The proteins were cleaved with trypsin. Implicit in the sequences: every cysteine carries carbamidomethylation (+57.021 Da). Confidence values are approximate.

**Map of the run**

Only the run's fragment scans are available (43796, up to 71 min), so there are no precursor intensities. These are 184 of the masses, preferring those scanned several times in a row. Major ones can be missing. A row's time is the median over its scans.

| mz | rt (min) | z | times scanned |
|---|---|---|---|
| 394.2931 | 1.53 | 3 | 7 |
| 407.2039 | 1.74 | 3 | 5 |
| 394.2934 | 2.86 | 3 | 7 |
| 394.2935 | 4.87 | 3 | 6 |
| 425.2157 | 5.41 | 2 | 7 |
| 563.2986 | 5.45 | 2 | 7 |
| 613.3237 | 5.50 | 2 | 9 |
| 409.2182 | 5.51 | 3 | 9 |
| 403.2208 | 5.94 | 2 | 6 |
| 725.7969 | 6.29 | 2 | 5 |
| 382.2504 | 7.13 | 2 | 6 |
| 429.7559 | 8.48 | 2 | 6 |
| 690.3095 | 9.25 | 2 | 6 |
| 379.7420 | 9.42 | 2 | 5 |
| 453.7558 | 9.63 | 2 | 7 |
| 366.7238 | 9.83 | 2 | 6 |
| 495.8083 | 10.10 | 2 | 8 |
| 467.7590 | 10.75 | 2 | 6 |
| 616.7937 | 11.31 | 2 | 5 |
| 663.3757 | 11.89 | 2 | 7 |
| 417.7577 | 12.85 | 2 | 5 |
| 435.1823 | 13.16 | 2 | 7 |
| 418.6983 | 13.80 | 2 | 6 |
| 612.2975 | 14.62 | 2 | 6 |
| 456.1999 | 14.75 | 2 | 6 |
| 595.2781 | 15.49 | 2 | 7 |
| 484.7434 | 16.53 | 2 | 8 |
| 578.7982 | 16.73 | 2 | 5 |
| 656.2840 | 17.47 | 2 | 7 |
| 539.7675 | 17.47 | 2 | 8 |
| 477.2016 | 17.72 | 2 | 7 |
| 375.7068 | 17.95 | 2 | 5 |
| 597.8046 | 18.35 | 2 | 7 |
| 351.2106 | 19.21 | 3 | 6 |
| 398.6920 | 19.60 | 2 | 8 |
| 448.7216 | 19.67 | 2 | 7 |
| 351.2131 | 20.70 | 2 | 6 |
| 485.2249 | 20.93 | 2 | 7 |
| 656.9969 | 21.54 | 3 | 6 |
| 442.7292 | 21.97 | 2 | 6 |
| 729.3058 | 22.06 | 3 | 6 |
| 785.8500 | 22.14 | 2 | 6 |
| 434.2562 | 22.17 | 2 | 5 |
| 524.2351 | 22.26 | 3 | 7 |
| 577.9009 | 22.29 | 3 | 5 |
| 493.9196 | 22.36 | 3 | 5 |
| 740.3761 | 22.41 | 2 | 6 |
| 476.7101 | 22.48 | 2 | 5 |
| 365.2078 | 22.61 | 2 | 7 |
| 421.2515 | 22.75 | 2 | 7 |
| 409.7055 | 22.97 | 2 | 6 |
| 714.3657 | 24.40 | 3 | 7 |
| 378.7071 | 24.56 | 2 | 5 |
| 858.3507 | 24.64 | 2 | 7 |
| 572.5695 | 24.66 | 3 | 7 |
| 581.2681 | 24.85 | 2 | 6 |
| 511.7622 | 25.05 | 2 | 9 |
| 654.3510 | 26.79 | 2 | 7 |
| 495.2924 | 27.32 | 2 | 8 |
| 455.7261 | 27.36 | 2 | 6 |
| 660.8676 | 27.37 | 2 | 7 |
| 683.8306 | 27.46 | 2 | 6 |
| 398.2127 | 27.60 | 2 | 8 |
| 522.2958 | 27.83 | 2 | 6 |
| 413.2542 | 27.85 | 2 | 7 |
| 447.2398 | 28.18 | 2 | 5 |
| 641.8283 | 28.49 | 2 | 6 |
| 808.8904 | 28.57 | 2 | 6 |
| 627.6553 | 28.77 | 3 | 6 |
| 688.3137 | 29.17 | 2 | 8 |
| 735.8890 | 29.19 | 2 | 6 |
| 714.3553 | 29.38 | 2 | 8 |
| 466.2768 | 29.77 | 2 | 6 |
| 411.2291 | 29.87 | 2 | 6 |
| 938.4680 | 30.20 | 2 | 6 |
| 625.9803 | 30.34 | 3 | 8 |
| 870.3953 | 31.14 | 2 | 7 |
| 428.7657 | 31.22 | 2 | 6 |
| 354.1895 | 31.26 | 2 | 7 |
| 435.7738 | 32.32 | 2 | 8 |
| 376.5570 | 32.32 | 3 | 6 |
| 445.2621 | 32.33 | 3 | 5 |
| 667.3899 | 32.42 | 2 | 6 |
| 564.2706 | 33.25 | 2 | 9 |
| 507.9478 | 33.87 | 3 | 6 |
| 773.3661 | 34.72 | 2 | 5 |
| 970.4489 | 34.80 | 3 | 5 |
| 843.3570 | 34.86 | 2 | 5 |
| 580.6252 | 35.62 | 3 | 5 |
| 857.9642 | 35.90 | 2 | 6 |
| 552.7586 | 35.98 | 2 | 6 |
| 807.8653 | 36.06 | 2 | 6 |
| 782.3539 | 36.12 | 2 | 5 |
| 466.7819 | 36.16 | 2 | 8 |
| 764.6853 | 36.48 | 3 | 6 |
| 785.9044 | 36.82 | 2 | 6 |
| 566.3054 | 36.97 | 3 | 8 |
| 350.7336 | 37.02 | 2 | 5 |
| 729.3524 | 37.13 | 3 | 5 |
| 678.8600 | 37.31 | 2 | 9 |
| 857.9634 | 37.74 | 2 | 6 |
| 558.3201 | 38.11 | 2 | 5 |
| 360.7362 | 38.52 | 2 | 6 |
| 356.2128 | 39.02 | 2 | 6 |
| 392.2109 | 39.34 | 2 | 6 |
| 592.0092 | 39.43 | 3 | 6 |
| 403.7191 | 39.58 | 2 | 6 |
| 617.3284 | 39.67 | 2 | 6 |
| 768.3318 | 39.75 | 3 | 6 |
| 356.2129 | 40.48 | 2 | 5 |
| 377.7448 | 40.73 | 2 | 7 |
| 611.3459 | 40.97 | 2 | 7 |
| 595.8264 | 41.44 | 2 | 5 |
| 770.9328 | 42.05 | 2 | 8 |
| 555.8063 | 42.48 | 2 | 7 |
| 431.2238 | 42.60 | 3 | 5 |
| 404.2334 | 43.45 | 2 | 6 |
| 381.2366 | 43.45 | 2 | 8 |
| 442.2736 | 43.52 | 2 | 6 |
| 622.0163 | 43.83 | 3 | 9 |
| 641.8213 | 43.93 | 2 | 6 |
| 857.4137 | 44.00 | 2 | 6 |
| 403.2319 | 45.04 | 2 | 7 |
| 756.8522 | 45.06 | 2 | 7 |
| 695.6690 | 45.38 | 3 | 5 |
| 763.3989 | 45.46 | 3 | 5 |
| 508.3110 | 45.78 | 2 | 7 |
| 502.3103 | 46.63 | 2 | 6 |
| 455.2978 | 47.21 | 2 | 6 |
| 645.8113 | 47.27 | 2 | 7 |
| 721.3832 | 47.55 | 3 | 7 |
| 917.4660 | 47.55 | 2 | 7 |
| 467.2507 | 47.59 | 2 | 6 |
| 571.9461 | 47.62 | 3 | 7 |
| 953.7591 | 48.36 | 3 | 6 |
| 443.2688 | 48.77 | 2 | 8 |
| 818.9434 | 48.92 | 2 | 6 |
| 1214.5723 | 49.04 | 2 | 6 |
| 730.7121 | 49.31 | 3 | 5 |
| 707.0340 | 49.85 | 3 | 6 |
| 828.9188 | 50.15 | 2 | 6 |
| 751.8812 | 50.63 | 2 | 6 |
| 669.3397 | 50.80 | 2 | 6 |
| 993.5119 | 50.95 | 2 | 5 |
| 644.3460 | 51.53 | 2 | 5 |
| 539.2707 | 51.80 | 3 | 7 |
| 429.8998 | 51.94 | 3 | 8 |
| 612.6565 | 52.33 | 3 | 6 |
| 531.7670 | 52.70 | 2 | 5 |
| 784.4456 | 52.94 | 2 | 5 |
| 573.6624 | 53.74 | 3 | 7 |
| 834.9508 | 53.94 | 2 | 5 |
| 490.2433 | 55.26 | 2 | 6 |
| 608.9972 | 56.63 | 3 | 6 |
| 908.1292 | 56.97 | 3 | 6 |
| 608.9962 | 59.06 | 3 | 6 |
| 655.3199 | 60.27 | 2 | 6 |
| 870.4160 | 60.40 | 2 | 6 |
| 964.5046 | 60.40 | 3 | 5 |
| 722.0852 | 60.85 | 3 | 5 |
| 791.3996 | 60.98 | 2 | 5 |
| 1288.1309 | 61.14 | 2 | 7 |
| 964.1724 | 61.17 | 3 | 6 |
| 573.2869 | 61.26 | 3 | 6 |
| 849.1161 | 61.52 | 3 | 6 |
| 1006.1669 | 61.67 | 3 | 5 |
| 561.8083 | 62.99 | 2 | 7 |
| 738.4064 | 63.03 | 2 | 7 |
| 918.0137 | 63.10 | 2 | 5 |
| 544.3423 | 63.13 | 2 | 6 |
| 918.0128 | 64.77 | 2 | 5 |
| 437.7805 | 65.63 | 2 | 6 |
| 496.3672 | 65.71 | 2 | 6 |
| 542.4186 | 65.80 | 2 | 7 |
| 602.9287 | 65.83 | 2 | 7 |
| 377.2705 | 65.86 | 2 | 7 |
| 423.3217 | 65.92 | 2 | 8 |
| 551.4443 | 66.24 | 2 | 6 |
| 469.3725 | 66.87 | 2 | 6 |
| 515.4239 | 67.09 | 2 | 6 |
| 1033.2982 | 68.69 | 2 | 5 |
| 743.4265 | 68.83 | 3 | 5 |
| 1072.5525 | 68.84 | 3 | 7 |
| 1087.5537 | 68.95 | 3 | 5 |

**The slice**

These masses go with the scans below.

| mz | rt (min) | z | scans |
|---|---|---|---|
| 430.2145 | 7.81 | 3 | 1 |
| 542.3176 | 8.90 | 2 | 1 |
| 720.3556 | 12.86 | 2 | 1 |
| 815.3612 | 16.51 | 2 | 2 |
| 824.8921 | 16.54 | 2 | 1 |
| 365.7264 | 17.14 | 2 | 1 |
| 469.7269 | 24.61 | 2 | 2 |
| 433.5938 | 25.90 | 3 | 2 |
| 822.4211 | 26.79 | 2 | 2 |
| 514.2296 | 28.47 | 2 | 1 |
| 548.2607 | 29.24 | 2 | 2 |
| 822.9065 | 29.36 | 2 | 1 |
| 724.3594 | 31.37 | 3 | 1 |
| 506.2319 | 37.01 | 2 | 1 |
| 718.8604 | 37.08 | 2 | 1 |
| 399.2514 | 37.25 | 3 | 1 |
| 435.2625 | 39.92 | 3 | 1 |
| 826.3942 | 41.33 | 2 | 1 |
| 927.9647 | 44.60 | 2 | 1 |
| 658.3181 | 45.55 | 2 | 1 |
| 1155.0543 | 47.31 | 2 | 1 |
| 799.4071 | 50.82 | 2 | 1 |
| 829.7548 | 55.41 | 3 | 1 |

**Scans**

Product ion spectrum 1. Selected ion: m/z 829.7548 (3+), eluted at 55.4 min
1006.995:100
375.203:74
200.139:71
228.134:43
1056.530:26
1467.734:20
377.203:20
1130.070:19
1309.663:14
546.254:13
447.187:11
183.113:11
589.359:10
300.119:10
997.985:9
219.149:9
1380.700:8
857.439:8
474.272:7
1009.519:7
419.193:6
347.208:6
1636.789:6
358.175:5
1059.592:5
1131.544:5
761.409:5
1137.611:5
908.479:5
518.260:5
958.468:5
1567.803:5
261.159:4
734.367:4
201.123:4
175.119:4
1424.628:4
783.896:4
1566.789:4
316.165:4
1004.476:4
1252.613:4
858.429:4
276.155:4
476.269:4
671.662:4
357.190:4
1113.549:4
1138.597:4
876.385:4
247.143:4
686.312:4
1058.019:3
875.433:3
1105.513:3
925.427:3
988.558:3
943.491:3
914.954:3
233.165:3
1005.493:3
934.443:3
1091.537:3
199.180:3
Matched peaks:
* 183.113 = int(VT-H2O)
* 200.139 = a2
* 201.123 = int(VT)
* 219.149 = int(FV-CO)
* 228.134 = b2
* 233.165 = int(LF-CO)
* 247.143 = int(FV)
* 261.159 = int(LF)
* 276.155 = y2
* 300.119 = int(PSD)
* 347.208 = a3
* 357.190 = b3-H2O
* 358.175 = b3-NH3
* 375.203 = b3
* 377.203 = y3
* 447.187 = int(PSDF)
* 474.272 = b4
* 476.269 = y4
* 546.254 = int(PSDFV)
* 589.359 = y5
* 734.367 = y14^2
* 761.409 = y7
* 783.896 = y15^2
* 857.439 = y16^2
* 908.479 = y8
* 914.954 = y17^2
* 958.468 = y18^2
* 997.985 = y19-H2O^2
* 1006.995 = y19^2
* 1009.519 = y9
* 1056.530 = y20^2
* 1130.070 = y21^2
* 1137.611 = y10
* 1309.663 = y12
* 1380.700 = y13
* 1467.734 = y14
* 1566.789 = y15
* 1567.803 = y15 iso1
Call: NLFVPSDFVSAGDKTFGDLVTEK via the M+1 peak - 99%

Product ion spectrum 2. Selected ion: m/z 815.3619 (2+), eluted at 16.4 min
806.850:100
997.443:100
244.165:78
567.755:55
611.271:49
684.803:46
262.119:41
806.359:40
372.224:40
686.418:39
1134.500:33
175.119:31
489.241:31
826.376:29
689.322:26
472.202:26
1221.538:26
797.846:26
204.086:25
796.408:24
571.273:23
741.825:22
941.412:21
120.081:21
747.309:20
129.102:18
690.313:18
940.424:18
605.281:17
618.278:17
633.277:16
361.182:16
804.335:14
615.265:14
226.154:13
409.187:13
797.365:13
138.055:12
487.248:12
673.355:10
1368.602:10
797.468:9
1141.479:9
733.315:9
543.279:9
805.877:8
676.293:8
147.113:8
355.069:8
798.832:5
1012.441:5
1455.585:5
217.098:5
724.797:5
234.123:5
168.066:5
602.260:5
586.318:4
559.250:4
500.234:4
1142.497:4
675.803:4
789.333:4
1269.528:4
Matched peaks:
* 120.081 = F immonium
* 175.119 = y1
* 234.123 = a2
* 262.119 = b2
* 361.182 = y3
* 409.187 = b3
* 489.241 = y4
* 567.755 = y10^2
* 602.260 = y11-H2O^2
* 605.281 = a5
* 611.271 = y11^2
* 615.265 = b5-H2O
* 618.278 = y5
* 633.277 = b5
* 675.803 = y12-H2O^2
* 676.293 = y12-NH3^2
* 684.803 = y12^2
* 689.322 = y6
* 733.315 = y13-NH3^2
* 741.825 = y13^2
* 804.335 = b7
* 806.359 = p-H2O^2
* 806.850 = p-NH3^2
* 826.376 = y7
* 940.424 = y8
* 997.443 = y9
* 1012.441 = b9
* 1134.500 = y10
* 1141.479 = b10
* 1221.538 = y11
* 1269.528 = b11
* 1368.602 = y12
Call: FNFSHGNHAEQGER - 99%

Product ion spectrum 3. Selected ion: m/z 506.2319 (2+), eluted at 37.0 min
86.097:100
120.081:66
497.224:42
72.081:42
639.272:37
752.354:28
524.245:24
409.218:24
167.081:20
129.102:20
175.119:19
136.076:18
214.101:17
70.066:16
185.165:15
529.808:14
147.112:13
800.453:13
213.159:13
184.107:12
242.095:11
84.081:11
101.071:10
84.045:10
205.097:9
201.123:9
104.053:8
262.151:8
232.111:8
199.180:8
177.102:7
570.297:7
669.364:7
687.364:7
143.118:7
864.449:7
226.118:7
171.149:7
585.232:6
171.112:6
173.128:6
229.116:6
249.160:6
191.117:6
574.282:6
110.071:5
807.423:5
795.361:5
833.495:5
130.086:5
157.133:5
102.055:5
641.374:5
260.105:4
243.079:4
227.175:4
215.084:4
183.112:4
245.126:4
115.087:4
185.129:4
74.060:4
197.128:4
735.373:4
Matched peaks:
* 84.045 = Q-NH3 immonium
* 86.097 = L/I immonium
* 101.071 = a1
* 104.053 = M immonium
* 120.081 = F immonium
* 175.119 = y1
* 201.123 = int(LD-CO)
* 229.116 = int(LD)
* 232.111 = a2
* 242.095 = b2-H2O
* 243.079 = b2-NH3
* 245.126 = y2-NH3
* 260.105 = b2
* 262.151 = y2
* 409.218 = y3
* 497.224 = p-H2O^2
* 524.245 = y4
* 585.232 = b5-H2O
* 639.272 = y5
* 752.354 = y6
Call: QMLDDFSR - 99%

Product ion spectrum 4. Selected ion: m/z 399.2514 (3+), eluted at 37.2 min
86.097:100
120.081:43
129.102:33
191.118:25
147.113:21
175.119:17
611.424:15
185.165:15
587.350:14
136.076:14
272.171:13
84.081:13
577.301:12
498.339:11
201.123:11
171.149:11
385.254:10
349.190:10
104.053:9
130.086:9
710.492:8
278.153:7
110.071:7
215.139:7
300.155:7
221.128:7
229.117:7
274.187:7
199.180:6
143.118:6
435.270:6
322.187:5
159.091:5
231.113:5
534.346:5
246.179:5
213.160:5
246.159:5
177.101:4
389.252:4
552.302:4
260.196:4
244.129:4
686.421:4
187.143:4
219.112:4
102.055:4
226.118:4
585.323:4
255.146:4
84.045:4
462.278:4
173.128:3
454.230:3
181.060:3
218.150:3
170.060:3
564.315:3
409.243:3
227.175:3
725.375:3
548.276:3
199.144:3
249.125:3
Matched peaks:
* 84.045 = E-H2O immonium
* 84.081 = K-NH3 immonium
* 86.097 = L/I immonium
* 102.055 = E immonium
* 175.119 = y1
* 215.139 = a2
* 255.146 = y2-NH3
* 272.171 = y2
* 385.254 = y3
* 498.339 = y4
* 585.323 = b5
* 611.424 = y5
* 710.492 = y6
Call: IEDKVLIIPR - 99%

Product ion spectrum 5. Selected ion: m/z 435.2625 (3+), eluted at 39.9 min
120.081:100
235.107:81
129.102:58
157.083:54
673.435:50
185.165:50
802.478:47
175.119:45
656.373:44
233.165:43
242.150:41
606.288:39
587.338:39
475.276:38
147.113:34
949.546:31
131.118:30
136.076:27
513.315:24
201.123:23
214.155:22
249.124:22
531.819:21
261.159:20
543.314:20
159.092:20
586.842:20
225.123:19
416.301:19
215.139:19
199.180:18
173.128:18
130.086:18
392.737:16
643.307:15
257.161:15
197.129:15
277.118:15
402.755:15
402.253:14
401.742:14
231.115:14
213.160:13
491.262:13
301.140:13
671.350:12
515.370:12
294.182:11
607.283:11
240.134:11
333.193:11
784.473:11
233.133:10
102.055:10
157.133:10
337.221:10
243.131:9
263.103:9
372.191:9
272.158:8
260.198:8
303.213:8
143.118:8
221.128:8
Matched peaks:
* 102.055 = E immonium
* 120.081 = F immonium
* 175.119 = y1
* 214.155 = a2
* 225.123 = b2-NH3
* 242.150 = b2
* 303.213 = y2
* 337.221 = y6^2
* 392.737 = y7-H2O^2
* 401.742 = y7^2
* 416.301 = y3
* 475.276 = y8^2
* 515.370 = y4
* 531.819 = y9^2
* 586.842 = y10-H2O^2
* 587.338 = y10-NH3^2
* 673.435 = y6
* 784.473 = y7-H2O
* 802.478 = y7
* 949.546 = y8
Call: IQIFEGTVLKR - 99%

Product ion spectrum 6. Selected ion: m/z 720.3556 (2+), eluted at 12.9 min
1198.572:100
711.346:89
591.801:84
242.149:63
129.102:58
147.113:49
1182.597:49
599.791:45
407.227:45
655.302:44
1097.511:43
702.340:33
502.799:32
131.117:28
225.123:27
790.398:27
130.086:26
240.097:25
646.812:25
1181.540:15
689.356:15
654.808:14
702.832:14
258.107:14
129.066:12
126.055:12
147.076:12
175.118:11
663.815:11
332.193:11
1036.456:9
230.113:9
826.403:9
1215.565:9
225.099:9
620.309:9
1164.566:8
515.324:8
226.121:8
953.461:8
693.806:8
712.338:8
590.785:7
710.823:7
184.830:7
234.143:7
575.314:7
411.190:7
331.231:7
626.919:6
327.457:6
Matched peaks:
* 129.102 = y1-H2O
* 130.086 = y1-NH3
* 147.113 = y1
* 225.123 = b2-NH3
* 230.113 = int(QT)
* 242.149 = b2
* 332.193 = y3
* 575.314 = y5
* 590.785 = y11-H2O^2
* 599.791 = y11^2
* 654.808 = y12-H2O^2
* 655.302 = y12-NH3^2
* 663.815 = y12^2
* 689.356 = y6
* 711.346 = p-H2O^2
* 790.398 = y7
* 953.461 = y8
* 1097.511 = y10
* 1181.540 = y11-NH3
* 1198.572 = y11
Call: IQTGSYTNKDGQK - 90%

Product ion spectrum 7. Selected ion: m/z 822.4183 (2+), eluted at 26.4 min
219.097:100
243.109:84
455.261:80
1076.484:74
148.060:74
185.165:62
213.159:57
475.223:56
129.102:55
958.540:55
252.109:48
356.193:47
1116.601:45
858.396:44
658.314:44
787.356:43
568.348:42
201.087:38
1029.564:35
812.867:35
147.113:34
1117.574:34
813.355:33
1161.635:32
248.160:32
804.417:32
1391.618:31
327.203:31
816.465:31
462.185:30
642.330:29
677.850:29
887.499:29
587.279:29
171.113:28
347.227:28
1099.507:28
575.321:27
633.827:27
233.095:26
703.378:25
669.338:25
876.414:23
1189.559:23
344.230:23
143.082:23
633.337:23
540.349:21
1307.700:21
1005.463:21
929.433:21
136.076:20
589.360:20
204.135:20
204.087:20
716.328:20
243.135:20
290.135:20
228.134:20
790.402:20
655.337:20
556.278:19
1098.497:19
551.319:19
Matched peaks:
* 148.060 = y1
* 185.165 = a2
* 201.087 = y2-H2O
* 213.159 = b2
* 219.097 = y2
* 290.135 = y3
* 327.203 = b3
* 356.193 = int(LNQ)
* 455.261 = b4
* 540.349 = a5
* 551.319 = b5-NH3
* 568.348 = b5
* 633.337 = b12-H2O^2
* 633.827 = b12-NH3^2
* 642.330 = b12^2
* 669.338 = b13-NH3^2
* 677.850 = b13^2
* 858.396 = y9-H2O
* 876.414 = y9
* 1076.484 = y11
* 1189.559 = y12
Call: VLNQIAEKNGSEAAAE - 99%

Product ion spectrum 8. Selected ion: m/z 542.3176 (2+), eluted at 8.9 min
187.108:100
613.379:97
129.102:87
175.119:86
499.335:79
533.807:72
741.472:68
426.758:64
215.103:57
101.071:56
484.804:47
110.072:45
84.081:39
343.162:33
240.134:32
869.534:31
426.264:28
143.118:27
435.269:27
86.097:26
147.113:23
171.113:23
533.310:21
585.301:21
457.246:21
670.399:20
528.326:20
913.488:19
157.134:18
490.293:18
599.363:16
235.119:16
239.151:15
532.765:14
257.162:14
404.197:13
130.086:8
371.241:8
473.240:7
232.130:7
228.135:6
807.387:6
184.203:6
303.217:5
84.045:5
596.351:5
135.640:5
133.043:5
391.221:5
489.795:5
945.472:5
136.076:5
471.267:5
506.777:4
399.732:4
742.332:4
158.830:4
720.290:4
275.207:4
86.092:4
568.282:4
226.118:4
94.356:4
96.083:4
Matched peaks:
* 84.045 = Q-NH3 immonium
* 84.081 = K-NH3 immonium
* 101.071 = Q immonium
* 175.119 = y1
* 187.108 = a2
* 215.103 = b2
* 228.135 = int(VQ)
* 257.162 = int(QK)
* 303.217 = y2
* 343.162 = b3
* 371.241 = y6^2
* 426.758 = y7-NH3^2
* 435.269 = y7^2
* 484.804 = y8^2
* 499.335 = y4
* 533.310 = p-H2O^2
* 533.807 = p-NH3^2
* 585.301 = b5
* 596.351 = y5-NH3
* 613.379 = y5
* 741.472 = y6
* 869.534 = y7
Call: DVQKNPVKR - 99%
Probably co-isolated: AVDQAAPQKR/2 at m/z 542.30, with b2 171.113, y4 528.326, y5 599.363, y6 670.399, y8 913.488

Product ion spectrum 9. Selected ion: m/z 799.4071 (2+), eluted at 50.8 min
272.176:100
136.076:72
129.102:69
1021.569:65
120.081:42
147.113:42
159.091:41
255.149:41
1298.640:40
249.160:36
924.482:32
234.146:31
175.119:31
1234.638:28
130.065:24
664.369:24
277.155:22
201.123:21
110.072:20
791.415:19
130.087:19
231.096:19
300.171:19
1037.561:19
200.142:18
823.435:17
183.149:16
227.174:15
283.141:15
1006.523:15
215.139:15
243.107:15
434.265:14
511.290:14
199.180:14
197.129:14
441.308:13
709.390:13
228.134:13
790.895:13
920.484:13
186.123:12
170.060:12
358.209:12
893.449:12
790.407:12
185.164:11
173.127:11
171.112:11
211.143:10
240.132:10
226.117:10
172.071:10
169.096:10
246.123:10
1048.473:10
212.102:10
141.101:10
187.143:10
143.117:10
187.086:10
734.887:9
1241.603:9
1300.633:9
Matched peaks:
* 120.081 = F immonium
* 129.102 = y1-H2O
* 130.087 = y1-NH3
* 147.113 = y1
* 159.091 = W immonium
* 228.134 = int(LGG)
* 234.146 = y2
* 272.176 = a2
* 300.171 = b2
* 434.265 = y4
* 709.390 = y6
* 790.407 = p-H2O^2
* 790.895 = p-NH3^2
* 823.435 = y7
* 924.482 = y8
* 1037.561 = y9
* 1298.640 = y12
Call: WLGGM[+15.9949]LTNFQTVSK - 99%

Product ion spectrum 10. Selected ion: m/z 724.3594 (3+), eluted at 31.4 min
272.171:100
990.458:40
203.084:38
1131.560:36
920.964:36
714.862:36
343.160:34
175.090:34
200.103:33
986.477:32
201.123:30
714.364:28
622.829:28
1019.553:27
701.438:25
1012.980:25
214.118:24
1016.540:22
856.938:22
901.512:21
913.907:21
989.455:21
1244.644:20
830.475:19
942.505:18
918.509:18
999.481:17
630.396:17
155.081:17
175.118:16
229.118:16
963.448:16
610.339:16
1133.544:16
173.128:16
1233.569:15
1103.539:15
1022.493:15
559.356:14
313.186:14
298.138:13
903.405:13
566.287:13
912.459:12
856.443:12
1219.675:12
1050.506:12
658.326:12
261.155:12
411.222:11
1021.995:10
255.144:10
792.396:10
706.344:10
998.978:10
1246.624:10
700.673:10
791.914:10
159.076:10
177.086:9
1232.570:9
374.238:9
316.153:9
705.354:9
Matched peaks:
* 173.128 = y3^2
* 200.103 = b3
* 700.673 = y18^3
* 791.914 = y13^2
* 856.443 = y14^2
* 856.938 = y14^2 iso1
* 912.459 = y15-NH3^2
* 913.907 = b16^2
* 920.964 = y15^2
* 942.505 = y7
* 963.448 = b17^2
* 986.477 = y16^2
* 1012.980 = b18^2
* 1021.995 = y17^2
* 1022.493 = y17^2 iso1
* 1050.506 = y18^2
Call: AGAMEEGREQAVYYRDVVK - 99%

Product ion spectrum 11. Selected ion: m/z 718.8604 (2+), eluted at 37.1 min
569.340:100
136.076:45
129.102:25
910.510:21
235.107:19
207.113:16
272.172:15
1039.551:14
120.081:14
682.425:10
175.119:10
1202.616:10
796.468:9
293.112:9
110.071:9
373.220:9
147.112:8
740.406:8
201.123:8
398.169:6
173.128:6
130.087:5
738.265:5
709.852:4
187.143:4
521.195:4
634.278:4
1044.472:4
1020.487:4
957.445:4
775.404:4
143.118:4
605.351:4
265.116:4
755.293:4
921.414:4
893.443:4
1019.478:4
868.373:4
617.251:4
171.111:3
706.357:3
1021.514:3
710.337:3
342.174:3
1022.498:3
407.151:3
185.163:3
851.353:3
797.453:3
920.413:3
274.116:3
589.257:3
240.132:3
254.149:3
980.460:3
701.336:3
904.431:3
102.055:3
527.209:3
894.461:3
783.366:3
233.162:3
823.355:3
Matched peaks: none
Call: unknown

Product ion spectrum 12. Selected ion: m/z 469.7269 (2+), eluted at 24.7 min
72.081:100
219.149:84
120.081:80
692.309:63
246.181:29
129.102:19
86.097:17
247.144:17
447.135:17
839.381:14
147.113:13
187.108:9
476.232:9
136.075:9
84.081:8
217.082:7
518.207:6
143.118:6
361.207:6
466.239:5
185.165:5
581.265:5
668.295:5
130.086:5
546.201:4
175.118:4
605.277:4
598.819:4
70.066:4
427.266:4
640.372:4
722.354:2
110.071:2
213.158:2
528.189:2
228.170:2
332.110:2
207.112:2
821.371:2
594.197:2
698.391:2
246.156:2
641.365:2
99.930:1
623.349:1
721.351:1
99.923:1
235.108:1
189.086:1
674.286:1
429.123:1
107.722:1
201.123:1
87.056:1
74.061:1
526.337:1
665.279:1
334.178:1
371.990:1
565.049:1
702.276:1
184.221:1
Matched peaks:
* 72.081 = V immonium
* 84.081 = K-NH3 immonium
* 120.081 = F immonium
* 129.102 = y1-H2O
* 130.086 = y1-NH3
* 147.113 = y1
* 189.086 = int(SE-CO)
* 207.112 = int(FS-CO)
* 217.082 = int(SE)
* 219.149 = a2
* 228.170 = y2-H2O
* 235.108 = int(FS)
* 246.181 = y2
* 247.144 = b2
* 332.110 = int(SED)
* 334.178 = b3
* 361.207 = y3
* 447.135 = int(SEDD)
* 476.232 = y4
* 605.277 = y5
* 692.309 = y6
* 821.371 = y7-H2O
* 839.381 = y7
Call: VFSEDDVK - 99%

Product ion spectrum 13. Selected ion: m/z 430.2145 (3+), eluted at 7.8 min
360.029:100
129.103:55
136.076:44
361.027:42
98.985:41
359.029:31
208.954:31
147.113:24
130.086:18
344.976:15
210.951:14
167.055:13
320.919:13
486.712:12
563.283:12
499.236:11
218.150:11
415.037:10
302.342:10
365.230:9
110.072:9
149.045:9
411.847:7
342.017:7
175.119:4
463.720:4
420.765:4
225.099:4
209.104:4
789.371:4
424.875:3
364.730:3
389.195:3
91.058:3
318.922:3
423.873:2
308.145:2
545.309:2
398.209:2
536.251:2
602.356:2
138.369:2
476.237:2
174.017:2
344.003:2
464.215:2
Matched peaks:
* 110.072 = H immonium
* 129.103 = y1-H2O
* 130.086 = y1-NH3
* 136.076 = Y immonium
* 147.113 = y1
* 218.150 = y2
* 308.145 = b5^2
* 463.720 = y8^2
* 486.712 = b8^2
* 499.236 = y9^2
* 536.251 = b9^2
* 545.309 = y5
* 563.283 = y10^2
* 789.371 = y7
Call: YKAHDENNVAK - 99%

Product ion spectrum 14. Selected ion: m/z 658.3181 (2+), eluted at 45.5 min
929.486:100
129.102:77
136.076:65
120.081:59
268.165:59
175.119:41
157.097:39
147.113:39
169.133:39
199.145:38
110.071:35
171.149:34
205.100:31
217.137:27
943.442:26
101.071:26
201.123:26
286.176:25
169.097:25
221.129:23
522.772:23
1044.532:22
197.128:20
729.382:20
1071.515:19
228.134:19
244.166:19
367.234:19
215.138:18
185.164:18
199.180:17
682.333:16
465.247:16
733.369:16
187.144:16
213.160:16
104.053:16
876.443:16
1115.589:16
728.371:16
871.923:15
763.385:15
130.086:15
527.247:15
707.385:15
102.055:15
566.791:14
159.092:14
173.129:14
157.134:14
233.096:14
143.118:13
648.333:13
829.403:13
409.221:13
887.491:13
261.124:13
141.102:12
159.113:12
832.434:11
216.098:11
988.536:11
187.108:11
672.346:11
Matched peaks:
* 101.071 = Q immonium
* 104.053 = M immonium
* 120.081 = F immonium
* 136.076 = Y immonium
* 175.119 = y1
* 217.137 = a2
* 409.221 = y3
* 682.333 = y5
* 829.403 = y6
* 943.442 = y7
* 1071.515 = y8
Call: LMQNFCIAYR - 99%

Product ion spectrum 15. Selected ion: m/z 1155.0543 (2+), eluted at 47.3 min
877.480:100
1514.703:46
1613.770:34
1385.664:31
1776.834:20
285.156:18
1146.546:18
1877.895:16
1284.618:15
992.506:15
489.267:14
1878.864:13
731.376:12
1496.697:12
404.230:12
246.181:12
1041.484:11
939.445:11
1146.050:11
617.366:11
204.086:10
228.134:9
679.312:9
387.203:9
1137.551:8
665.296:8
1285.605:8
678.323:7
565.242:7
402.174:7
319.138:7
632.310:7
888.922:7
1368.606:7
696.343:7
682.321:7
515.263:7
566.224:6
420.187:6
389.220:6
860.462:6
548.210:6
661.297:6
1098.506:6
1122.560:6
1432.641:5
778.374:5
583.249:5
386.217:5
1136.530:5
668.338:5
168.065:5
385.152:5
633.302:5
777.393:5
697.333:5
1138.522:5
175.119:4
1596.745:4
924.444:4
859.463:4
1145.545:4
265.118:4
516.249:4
Matched peaks:
* 228.134 = b2
* 246.181 = y2
* 265.118 = int(TY)
* 285.156 = b3
* 319.138 = int(NGF)
* 389.220 = int(PYK)
* 420.187 = int(NGFT)
* 489.267 = y4
* 515.263 = b5-H2O
* 516.249 = b5-NH3
* 617.366 = y5
* 668.338 = a6
* 678.323 = b6-H2O
* 679.312 = b6-NH3
* 696.343 = b6
* 731.376 = int(PYKNEV)
* 777.393 = b7-H2O
* 778.374 = b7-NH3
* 859.463 = y7-H2O
* 877.480 = y7
* 888.922 = y14^2
* 924.444 = b8
* 939.445 = y15^2
* 992.506 = y8
* 1041.484 = y17^2
* 1098.506 = y18^2
* 1136.530 = b10-H2O
* 1137.551 = y9-H2O
* 1146.050 = p-H2O^2
* 1146.546 = p-NH3^2
* 1284.618 = y10
* 1385.664 = y11
* 1432.641 = b12
* 1496.697 = y12-H2O
* 1514.703 = y12
* 1596.745 = y13-NH3
* 1613.770 = y13
* 1776.834 = y14
* 1877.895 = y15
Call: INGFTYVETEYDPYKNEVK - 99%

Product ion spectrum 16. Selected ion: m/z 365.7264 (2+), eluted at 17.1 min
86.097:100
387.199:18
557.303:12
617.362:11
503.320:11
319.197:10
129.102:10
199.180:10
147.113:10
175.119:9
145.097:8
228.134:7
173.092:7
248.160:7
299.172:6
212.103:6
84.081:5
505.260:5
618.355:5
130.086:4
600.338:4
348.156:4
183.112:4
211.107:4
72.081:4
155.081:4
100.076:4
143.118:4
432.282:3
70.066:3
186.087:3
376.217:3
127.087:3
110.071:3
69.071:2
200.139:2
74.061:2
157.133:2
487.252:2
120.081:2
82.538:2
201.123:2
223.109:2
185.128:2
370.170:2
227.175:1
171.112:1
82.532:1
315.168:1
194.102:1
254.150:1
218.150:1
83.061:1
Matched peaks:
* 74.061 = T immonium
* 84.081 = K-NH3 immonium
* 86.097 = L/I immonium
* 129.102 = y1-H2O
* 130.086 = y1-NH3
* 145.097 = int(AT-CO)
* 147.113 = y1
* 155.081 = int(AT-H2O)
* 157.133 = int(AI-CO)
* 173.092 = int(AT)
* 185.128 = int(AI)
* 186.087 = int(NA)
* 200.139 = a2
* 211.107 = b2-NH3
* 228.134 = b2
* 248.160 = y2
* 299.172 = b3
* 319.197 = y3
* 432.282 = y4
* 503.320 = y5
* 600.338 = y6-NH3
* 617.362 = y6
Call: INAIATK - 95%

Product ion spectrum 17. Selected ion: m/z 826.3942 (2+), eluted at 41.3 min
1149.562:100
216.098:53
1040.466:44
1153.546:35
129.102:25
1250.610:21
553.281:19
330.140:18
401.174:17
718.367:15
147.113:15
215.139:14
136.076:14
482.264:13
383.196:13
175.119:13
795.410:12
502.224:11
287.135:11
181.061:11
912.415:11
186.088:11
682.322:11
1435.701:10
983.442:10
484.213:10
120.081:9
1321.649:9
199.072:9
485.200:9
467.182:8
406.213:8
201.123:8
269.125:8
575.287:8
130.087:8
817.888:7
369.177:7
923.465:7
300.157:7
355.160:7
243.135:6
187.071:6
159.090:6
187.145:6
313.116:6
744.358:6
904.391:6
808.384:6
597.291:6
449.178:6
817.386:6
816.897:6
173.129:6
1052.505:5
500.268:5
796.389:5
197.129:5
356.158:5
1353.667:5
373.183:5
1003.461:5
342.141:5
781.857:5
Matched peaks:
* 120.081 = F immonium
* 129.102 = y1-H2O
* 130.087 = y1-NH3
* 147.113 = y1
* 186.088 = int(NA)
* 199.072 = b2-NH3
* 215.139 = int(LE-CO)
* 216.098 = b2
* 243.135 = int(LE)
* 269.125 = int(NAT-H2O)
* 287.135 = int(NAT)
* 313.116 = b3-NH3
* 330.140 = b3
* 355.160 = int(PEQ)
* 373.183 = a4
* 401.174 = b4
* 406.213 = y3
* 484.213 = b5-H2O
* 485.200 = b5-NH3
* 502.224 = b5
* 553.281 = y4
* 575.287 = y9^2
* 597.291 = int(PEQLE)
* 682.322 = y5
* 744.358 = int(PEQLEF)
* 795.410 = y6
* 816.897 = p-H2O^2
* 817.386 = p-NH3^2
* 817.888 = p-NH3^2 iso1
* 923.465 = y7
* 1052.505 = y8
* 1149.562 = y9
* 1250.610 = y10
* 1321.649 = y11
* 1435.701 = y12
Call: SQNATPEQLEFCVK via the M+1 peak - 99%

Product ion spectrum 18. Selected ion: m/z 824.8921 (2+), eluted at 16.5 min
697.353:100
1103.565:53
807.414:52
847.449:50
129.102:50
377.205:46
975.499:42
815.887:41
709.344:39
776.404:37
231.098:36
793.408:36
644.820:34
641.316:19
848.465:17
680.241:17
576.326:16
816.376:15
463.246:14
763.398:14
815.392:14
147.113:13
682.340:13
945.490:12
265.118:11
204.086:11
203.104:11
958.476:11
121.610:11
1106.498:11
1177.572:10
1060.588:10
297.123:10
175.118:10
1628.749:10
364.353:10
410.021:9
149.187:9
Matched peaks:
* 129.102 = y1-H2O
* 147.113 = y1
* 203.104 = a2
* 231.098 = b2
* 463.246 = y3
* 576.326 = y4
* 644.820 = y11^2
* 709.344 = y12^2
* 776.404 = y6
* 815.392 = p-H2O^2
* 815.887 = p-NH3^2
* 847.449 = y7
* 958.476 = y8-NH3
* 975.499 = y8
* 1103.565 = y9
Call: TEEGQQQAAEICRK via the M+1 peak - 99%

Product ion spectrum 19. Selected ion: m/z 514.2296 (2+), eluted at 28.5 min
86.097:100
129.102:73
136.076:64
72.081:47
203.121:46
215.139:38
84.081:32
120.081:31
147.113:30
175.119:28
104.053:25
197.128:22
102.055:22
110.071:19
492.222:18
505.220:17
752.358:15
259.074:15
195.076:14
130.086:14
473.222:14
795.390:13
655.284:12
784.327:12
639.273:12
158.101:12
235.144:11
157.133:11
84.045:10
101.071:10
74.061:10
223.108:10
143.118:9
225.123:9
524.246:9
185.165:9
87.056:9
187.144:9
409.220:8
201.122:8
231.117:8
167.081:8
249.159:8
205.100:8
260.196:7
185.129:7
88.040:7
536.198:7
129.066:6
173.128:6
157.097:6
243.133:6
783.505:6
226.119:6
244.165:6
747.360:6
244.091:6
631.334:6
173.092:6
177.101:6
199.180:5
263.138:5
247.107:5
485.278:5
Against scan 3, the neutral mass is about 16.00 Da heavier. Recurring here: that scan's y1, y3, y4, y5 and y6.
Matched peaks:
* 84.045 = Q-NH3 immonium
* 86.097 = L/I immonium
* 88.040 = D immonium
* 101.071 = a1
* 104.053 = M immonium
* 120.081 = F immonium
* 175.119 = y1
* 259.074 = b2-NH3
* 409.220 = y3
* 505.220 = p-H2O^2
* 524.246 = y4
* 639.273 = y5
* 752.358 = y6
Call: QM[+15.9949]LDDFSR - 99%

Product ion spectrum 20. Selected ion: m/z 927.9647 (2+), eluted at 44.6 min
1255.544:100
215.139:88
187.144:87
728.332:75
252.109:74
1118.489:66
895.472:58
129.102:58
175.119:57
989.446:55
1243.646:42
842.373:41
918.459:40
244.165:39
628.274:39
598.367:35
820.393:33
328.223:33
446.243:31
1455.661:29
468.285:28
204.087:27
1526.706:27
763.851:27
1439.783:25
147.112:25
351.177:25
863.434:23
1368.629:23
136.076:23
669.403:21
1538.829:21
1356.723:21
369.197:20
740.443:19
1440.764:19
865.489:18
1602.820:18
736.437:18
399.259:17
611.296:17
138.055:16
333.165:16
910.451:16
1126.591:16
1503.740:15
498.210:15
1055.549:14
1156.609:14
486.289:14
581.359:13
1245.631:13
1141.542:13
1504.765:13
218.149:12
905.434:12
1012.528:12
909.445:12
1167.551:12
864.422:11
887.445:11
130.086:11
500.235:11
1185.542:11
Matched peaks:
* 175.119 = y1
* 187.144 = a2
* 215.139 = b2
* 328.223 = b3
* 369.197 = y3
* 399.259 = b4
* 468.285 = b5-H2O
* 486.289 = b5
* 500.235 = y4
* 581.359 = b6-H2O
* 628.274 = y10^2
* 728.332 = y6
* 736.437 = b7
* 763.851 = y13^2
* 820.393 = y14^2
* 842.373 = y7
* 865.489 = b8
* 918.459 = p-H2O^2
* 989.446 = y8
* 1012.528 = b9
* 1118.489 = y9
* 1126.591 = b10
* 1255.544 = y10
* 1368.629 = y11
* 1455.661 = y12
* 1526.706 = y13
Call: TIIASLHEFNPMMGHR via the M+1 peak - 99%

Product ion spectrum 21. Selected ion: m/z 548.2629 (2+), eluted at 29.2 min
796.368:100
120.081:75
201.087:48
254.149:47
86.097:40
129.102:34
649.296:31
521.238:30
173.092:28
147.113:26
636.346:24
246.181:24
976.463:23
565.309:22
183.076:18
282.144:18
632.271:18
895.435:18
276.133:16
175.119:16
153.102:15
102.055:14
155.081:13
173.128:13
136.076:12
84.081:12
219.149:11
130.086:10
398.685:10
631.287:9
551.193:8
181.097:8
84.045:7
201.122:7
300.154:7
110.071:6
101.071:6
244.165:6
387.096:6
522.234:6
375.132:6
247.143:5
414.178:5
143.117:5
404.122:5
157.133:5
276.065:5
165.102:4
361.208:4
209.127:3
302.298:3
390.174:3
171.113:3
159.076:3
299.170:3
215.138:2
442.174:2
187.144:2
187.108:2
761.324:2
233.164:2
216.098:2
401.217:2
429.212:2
Matched peaks:
* 84.045 = E-H2O immonium
* 84.081 = K-NH3 immonium
* 101.071 = Q immonium
* 102.055 = a1
* 120.081 = F immonium
* 129.102 = y1-H2O
* 130.086 = y1-NH3
* 143.117 = int(AV-CO)
* 147.113 = y1
* 171.113 = int(AV)
* 173.092 = a2
* 183.076 = b2-H2O
* 201.087 = b2
* 219.149 = int(VF-CO)
* 246.181 = y2
* 247.143 = int(VF)
* 276.065 = int(CD)
* 276.133 = int(FQ)
* 282.144 = b3-H2O
* 300.154 = b3
* 361.208 = y3
* 375.132 = int(CDV)
* 390.174 = y6-NH3^2
* 398.685 = y6^2
* 404.122 = int(QCD)
* 429.212 = b4-H2O
* 521.238 = y4
* 551.193 = int(FQCD)
* 631.287 = y5-H2O
* 632.271 = y5-NH3
* 649.296 = y5
* 796.368 = y6
* 895.435 = y7
Call: EAVFQCDVK - 99%

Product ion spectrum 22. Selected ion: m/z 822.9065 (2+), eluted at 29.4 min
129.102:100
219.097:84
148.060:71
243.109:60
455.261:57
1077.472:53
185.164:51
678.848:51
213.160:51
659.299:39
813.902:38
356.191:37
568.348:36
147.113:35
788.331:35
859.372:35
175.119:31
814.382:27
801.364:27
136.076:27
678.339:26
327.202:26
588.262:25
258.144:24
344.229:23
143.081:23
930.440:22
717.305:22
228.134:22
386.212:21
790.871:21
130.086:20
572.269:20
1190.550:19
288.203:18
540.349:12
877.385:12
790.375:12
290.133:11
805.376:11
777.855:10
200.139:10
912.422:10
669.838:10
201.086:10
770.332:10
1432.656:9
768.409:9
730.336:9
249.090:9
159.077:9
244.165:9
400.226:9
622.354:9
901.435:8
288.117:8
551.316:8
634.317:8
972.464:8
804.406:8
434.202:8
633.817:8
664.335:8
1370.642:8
Compared with scan 7, the neutral mass is about 0.98 Da heavier. Shared peaks include scan 7's b2, b3, b4, b5, y1, y2 and y3. Shifted by that mass, divided by the ion's charge: that scan's b13^2 to 678.339, y9 to 877.385, y11 to 1077.472, y12 to 1190.550.
Matched peaks:
* 143.081 = int(AA)
* 148.060 = y1
* 185.164 = a2
* 200.139 = int(LN-CO)
* 201.086 = y2-H2O
* 213.160 = b2
* 219.097 = y2
* 228.134 = int(LN)
* 243.109 = int(NQ)
* 258.144 = int(EK)
* 288.117 = int(SEA)
* 290.133 = y3
* 327.202 = b3
* 356.191 = int(LNQ)
* 455.261 = b4
* 540.349 = a5
* 551.316 = b5-NH3
* 568.348 = b5
* 622.354 = b6-NH3
* 633.817 = b12-H2O^2
* 634.317 = b12-NH3^2
* 669.838 = b13-NH3^2
* 678.339 = b13^2
* 813.902 = p-H2O^2
* 859.372 = y9-H2O
* 877.385 = y9
* 1077.472 = y11
* 1190.550 = y12
* 1432.656 = y14
Call: VLNQIAEKN[+0.9840]GSEAAAE - 90%

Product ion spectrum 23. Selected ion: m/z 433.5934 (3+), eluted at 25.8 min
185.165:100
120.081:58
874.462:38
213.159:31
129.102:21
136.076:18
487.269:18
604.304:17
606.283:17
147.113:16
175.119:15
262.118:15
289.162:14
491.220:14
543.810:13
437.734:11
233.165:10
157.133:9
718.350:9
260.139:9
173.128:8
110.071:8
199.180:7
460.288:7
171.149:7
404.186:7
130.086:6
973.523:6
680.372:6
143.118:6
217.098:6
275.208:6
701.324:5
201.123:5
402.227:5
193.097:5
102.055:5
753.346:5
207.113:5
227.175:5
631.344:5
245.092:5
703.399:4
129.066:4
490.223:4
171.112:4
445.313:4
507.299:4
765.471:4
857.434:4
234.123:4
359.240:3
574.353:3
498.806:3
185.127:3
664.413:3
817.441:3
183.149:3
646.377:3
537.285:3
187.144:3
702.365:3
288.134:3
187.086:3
Matched peaks:
* 102.055 = E immonium
* 129.102 = y1-H2O
* 130.086 = y1-NH3
* 143.118 = int(AV-CO)
* 147.113 = y1
* 171.112 = int(AV)
* 185.165 = a2
* 199.180 = int(IL-CO)
* 213.159 = b2
* 227.175 = int(IL)
* 275.208 = y2
* 437.734 = y8^2
* 445.313 = y4
* 487.269 = y9^2
* 543.810 = y10^2
* 574.353 = y5
* 703.399 = y6
* 817.441 = y7
* 857.434 = y8-NH3
* 874.462 = y8
* 973.523 = y9
Call: VILVGNEEAVKK - 99%

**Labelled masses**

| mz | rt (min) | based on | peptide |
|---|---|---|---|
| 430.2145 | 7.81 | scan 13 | YKAHDENNVAK |
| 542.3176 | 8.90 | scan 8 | DVQKNPVKR |
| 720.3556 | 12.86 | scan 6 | IQTGSYTNKDGQK |
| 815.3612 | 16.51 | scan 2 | FNFSHGNHAEQGER |
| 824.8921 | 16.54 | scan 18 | TEEGQQQAAEICRK via the M+1 peak |
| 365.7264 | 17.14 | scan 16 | INAIATK |
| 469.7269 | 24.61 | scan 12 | VFSEDDVK |
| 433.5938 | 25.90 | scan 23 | VILVGNEEAVKK |
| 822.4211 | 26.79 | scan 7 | VLNQIAEKNGSEAAAE |
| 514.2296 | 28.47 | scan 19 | QM[+15.9949]LDDFSR |
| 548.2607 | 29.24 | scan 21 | EAVFQCDVK |
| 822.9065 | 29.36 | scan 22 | VLNQIAEKN[+0.9840]GSEAAAE |
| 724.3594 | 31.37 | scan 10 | AGAMEEGREQAVYYRDVVK |
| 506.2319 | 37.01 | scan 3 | QMLDDFSR |
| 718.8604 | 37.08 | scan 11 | no label |
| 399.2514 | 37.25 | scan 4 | IEDKVLIIPR |
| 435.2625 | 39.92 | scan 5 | IQIFEGTVLKR |
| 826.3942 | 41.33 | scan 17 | SQNATPEQLEFCVK via the M+1 peak |
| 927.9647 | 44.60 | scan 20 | TIIASLHEFNPMMGHR via the M+1 peak |
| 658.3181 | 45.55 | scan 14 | LMQNFCIAYR |
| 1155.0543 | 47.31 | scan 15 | INGFTYVETEYDPYKNEVK |
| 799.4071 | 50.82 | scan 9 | WLGGM[+15.9949]LTNFQTVSK |
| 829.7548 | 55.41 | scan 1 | NLFVPSDFVSAGDKTFGDLVTEK via the M+1 peak |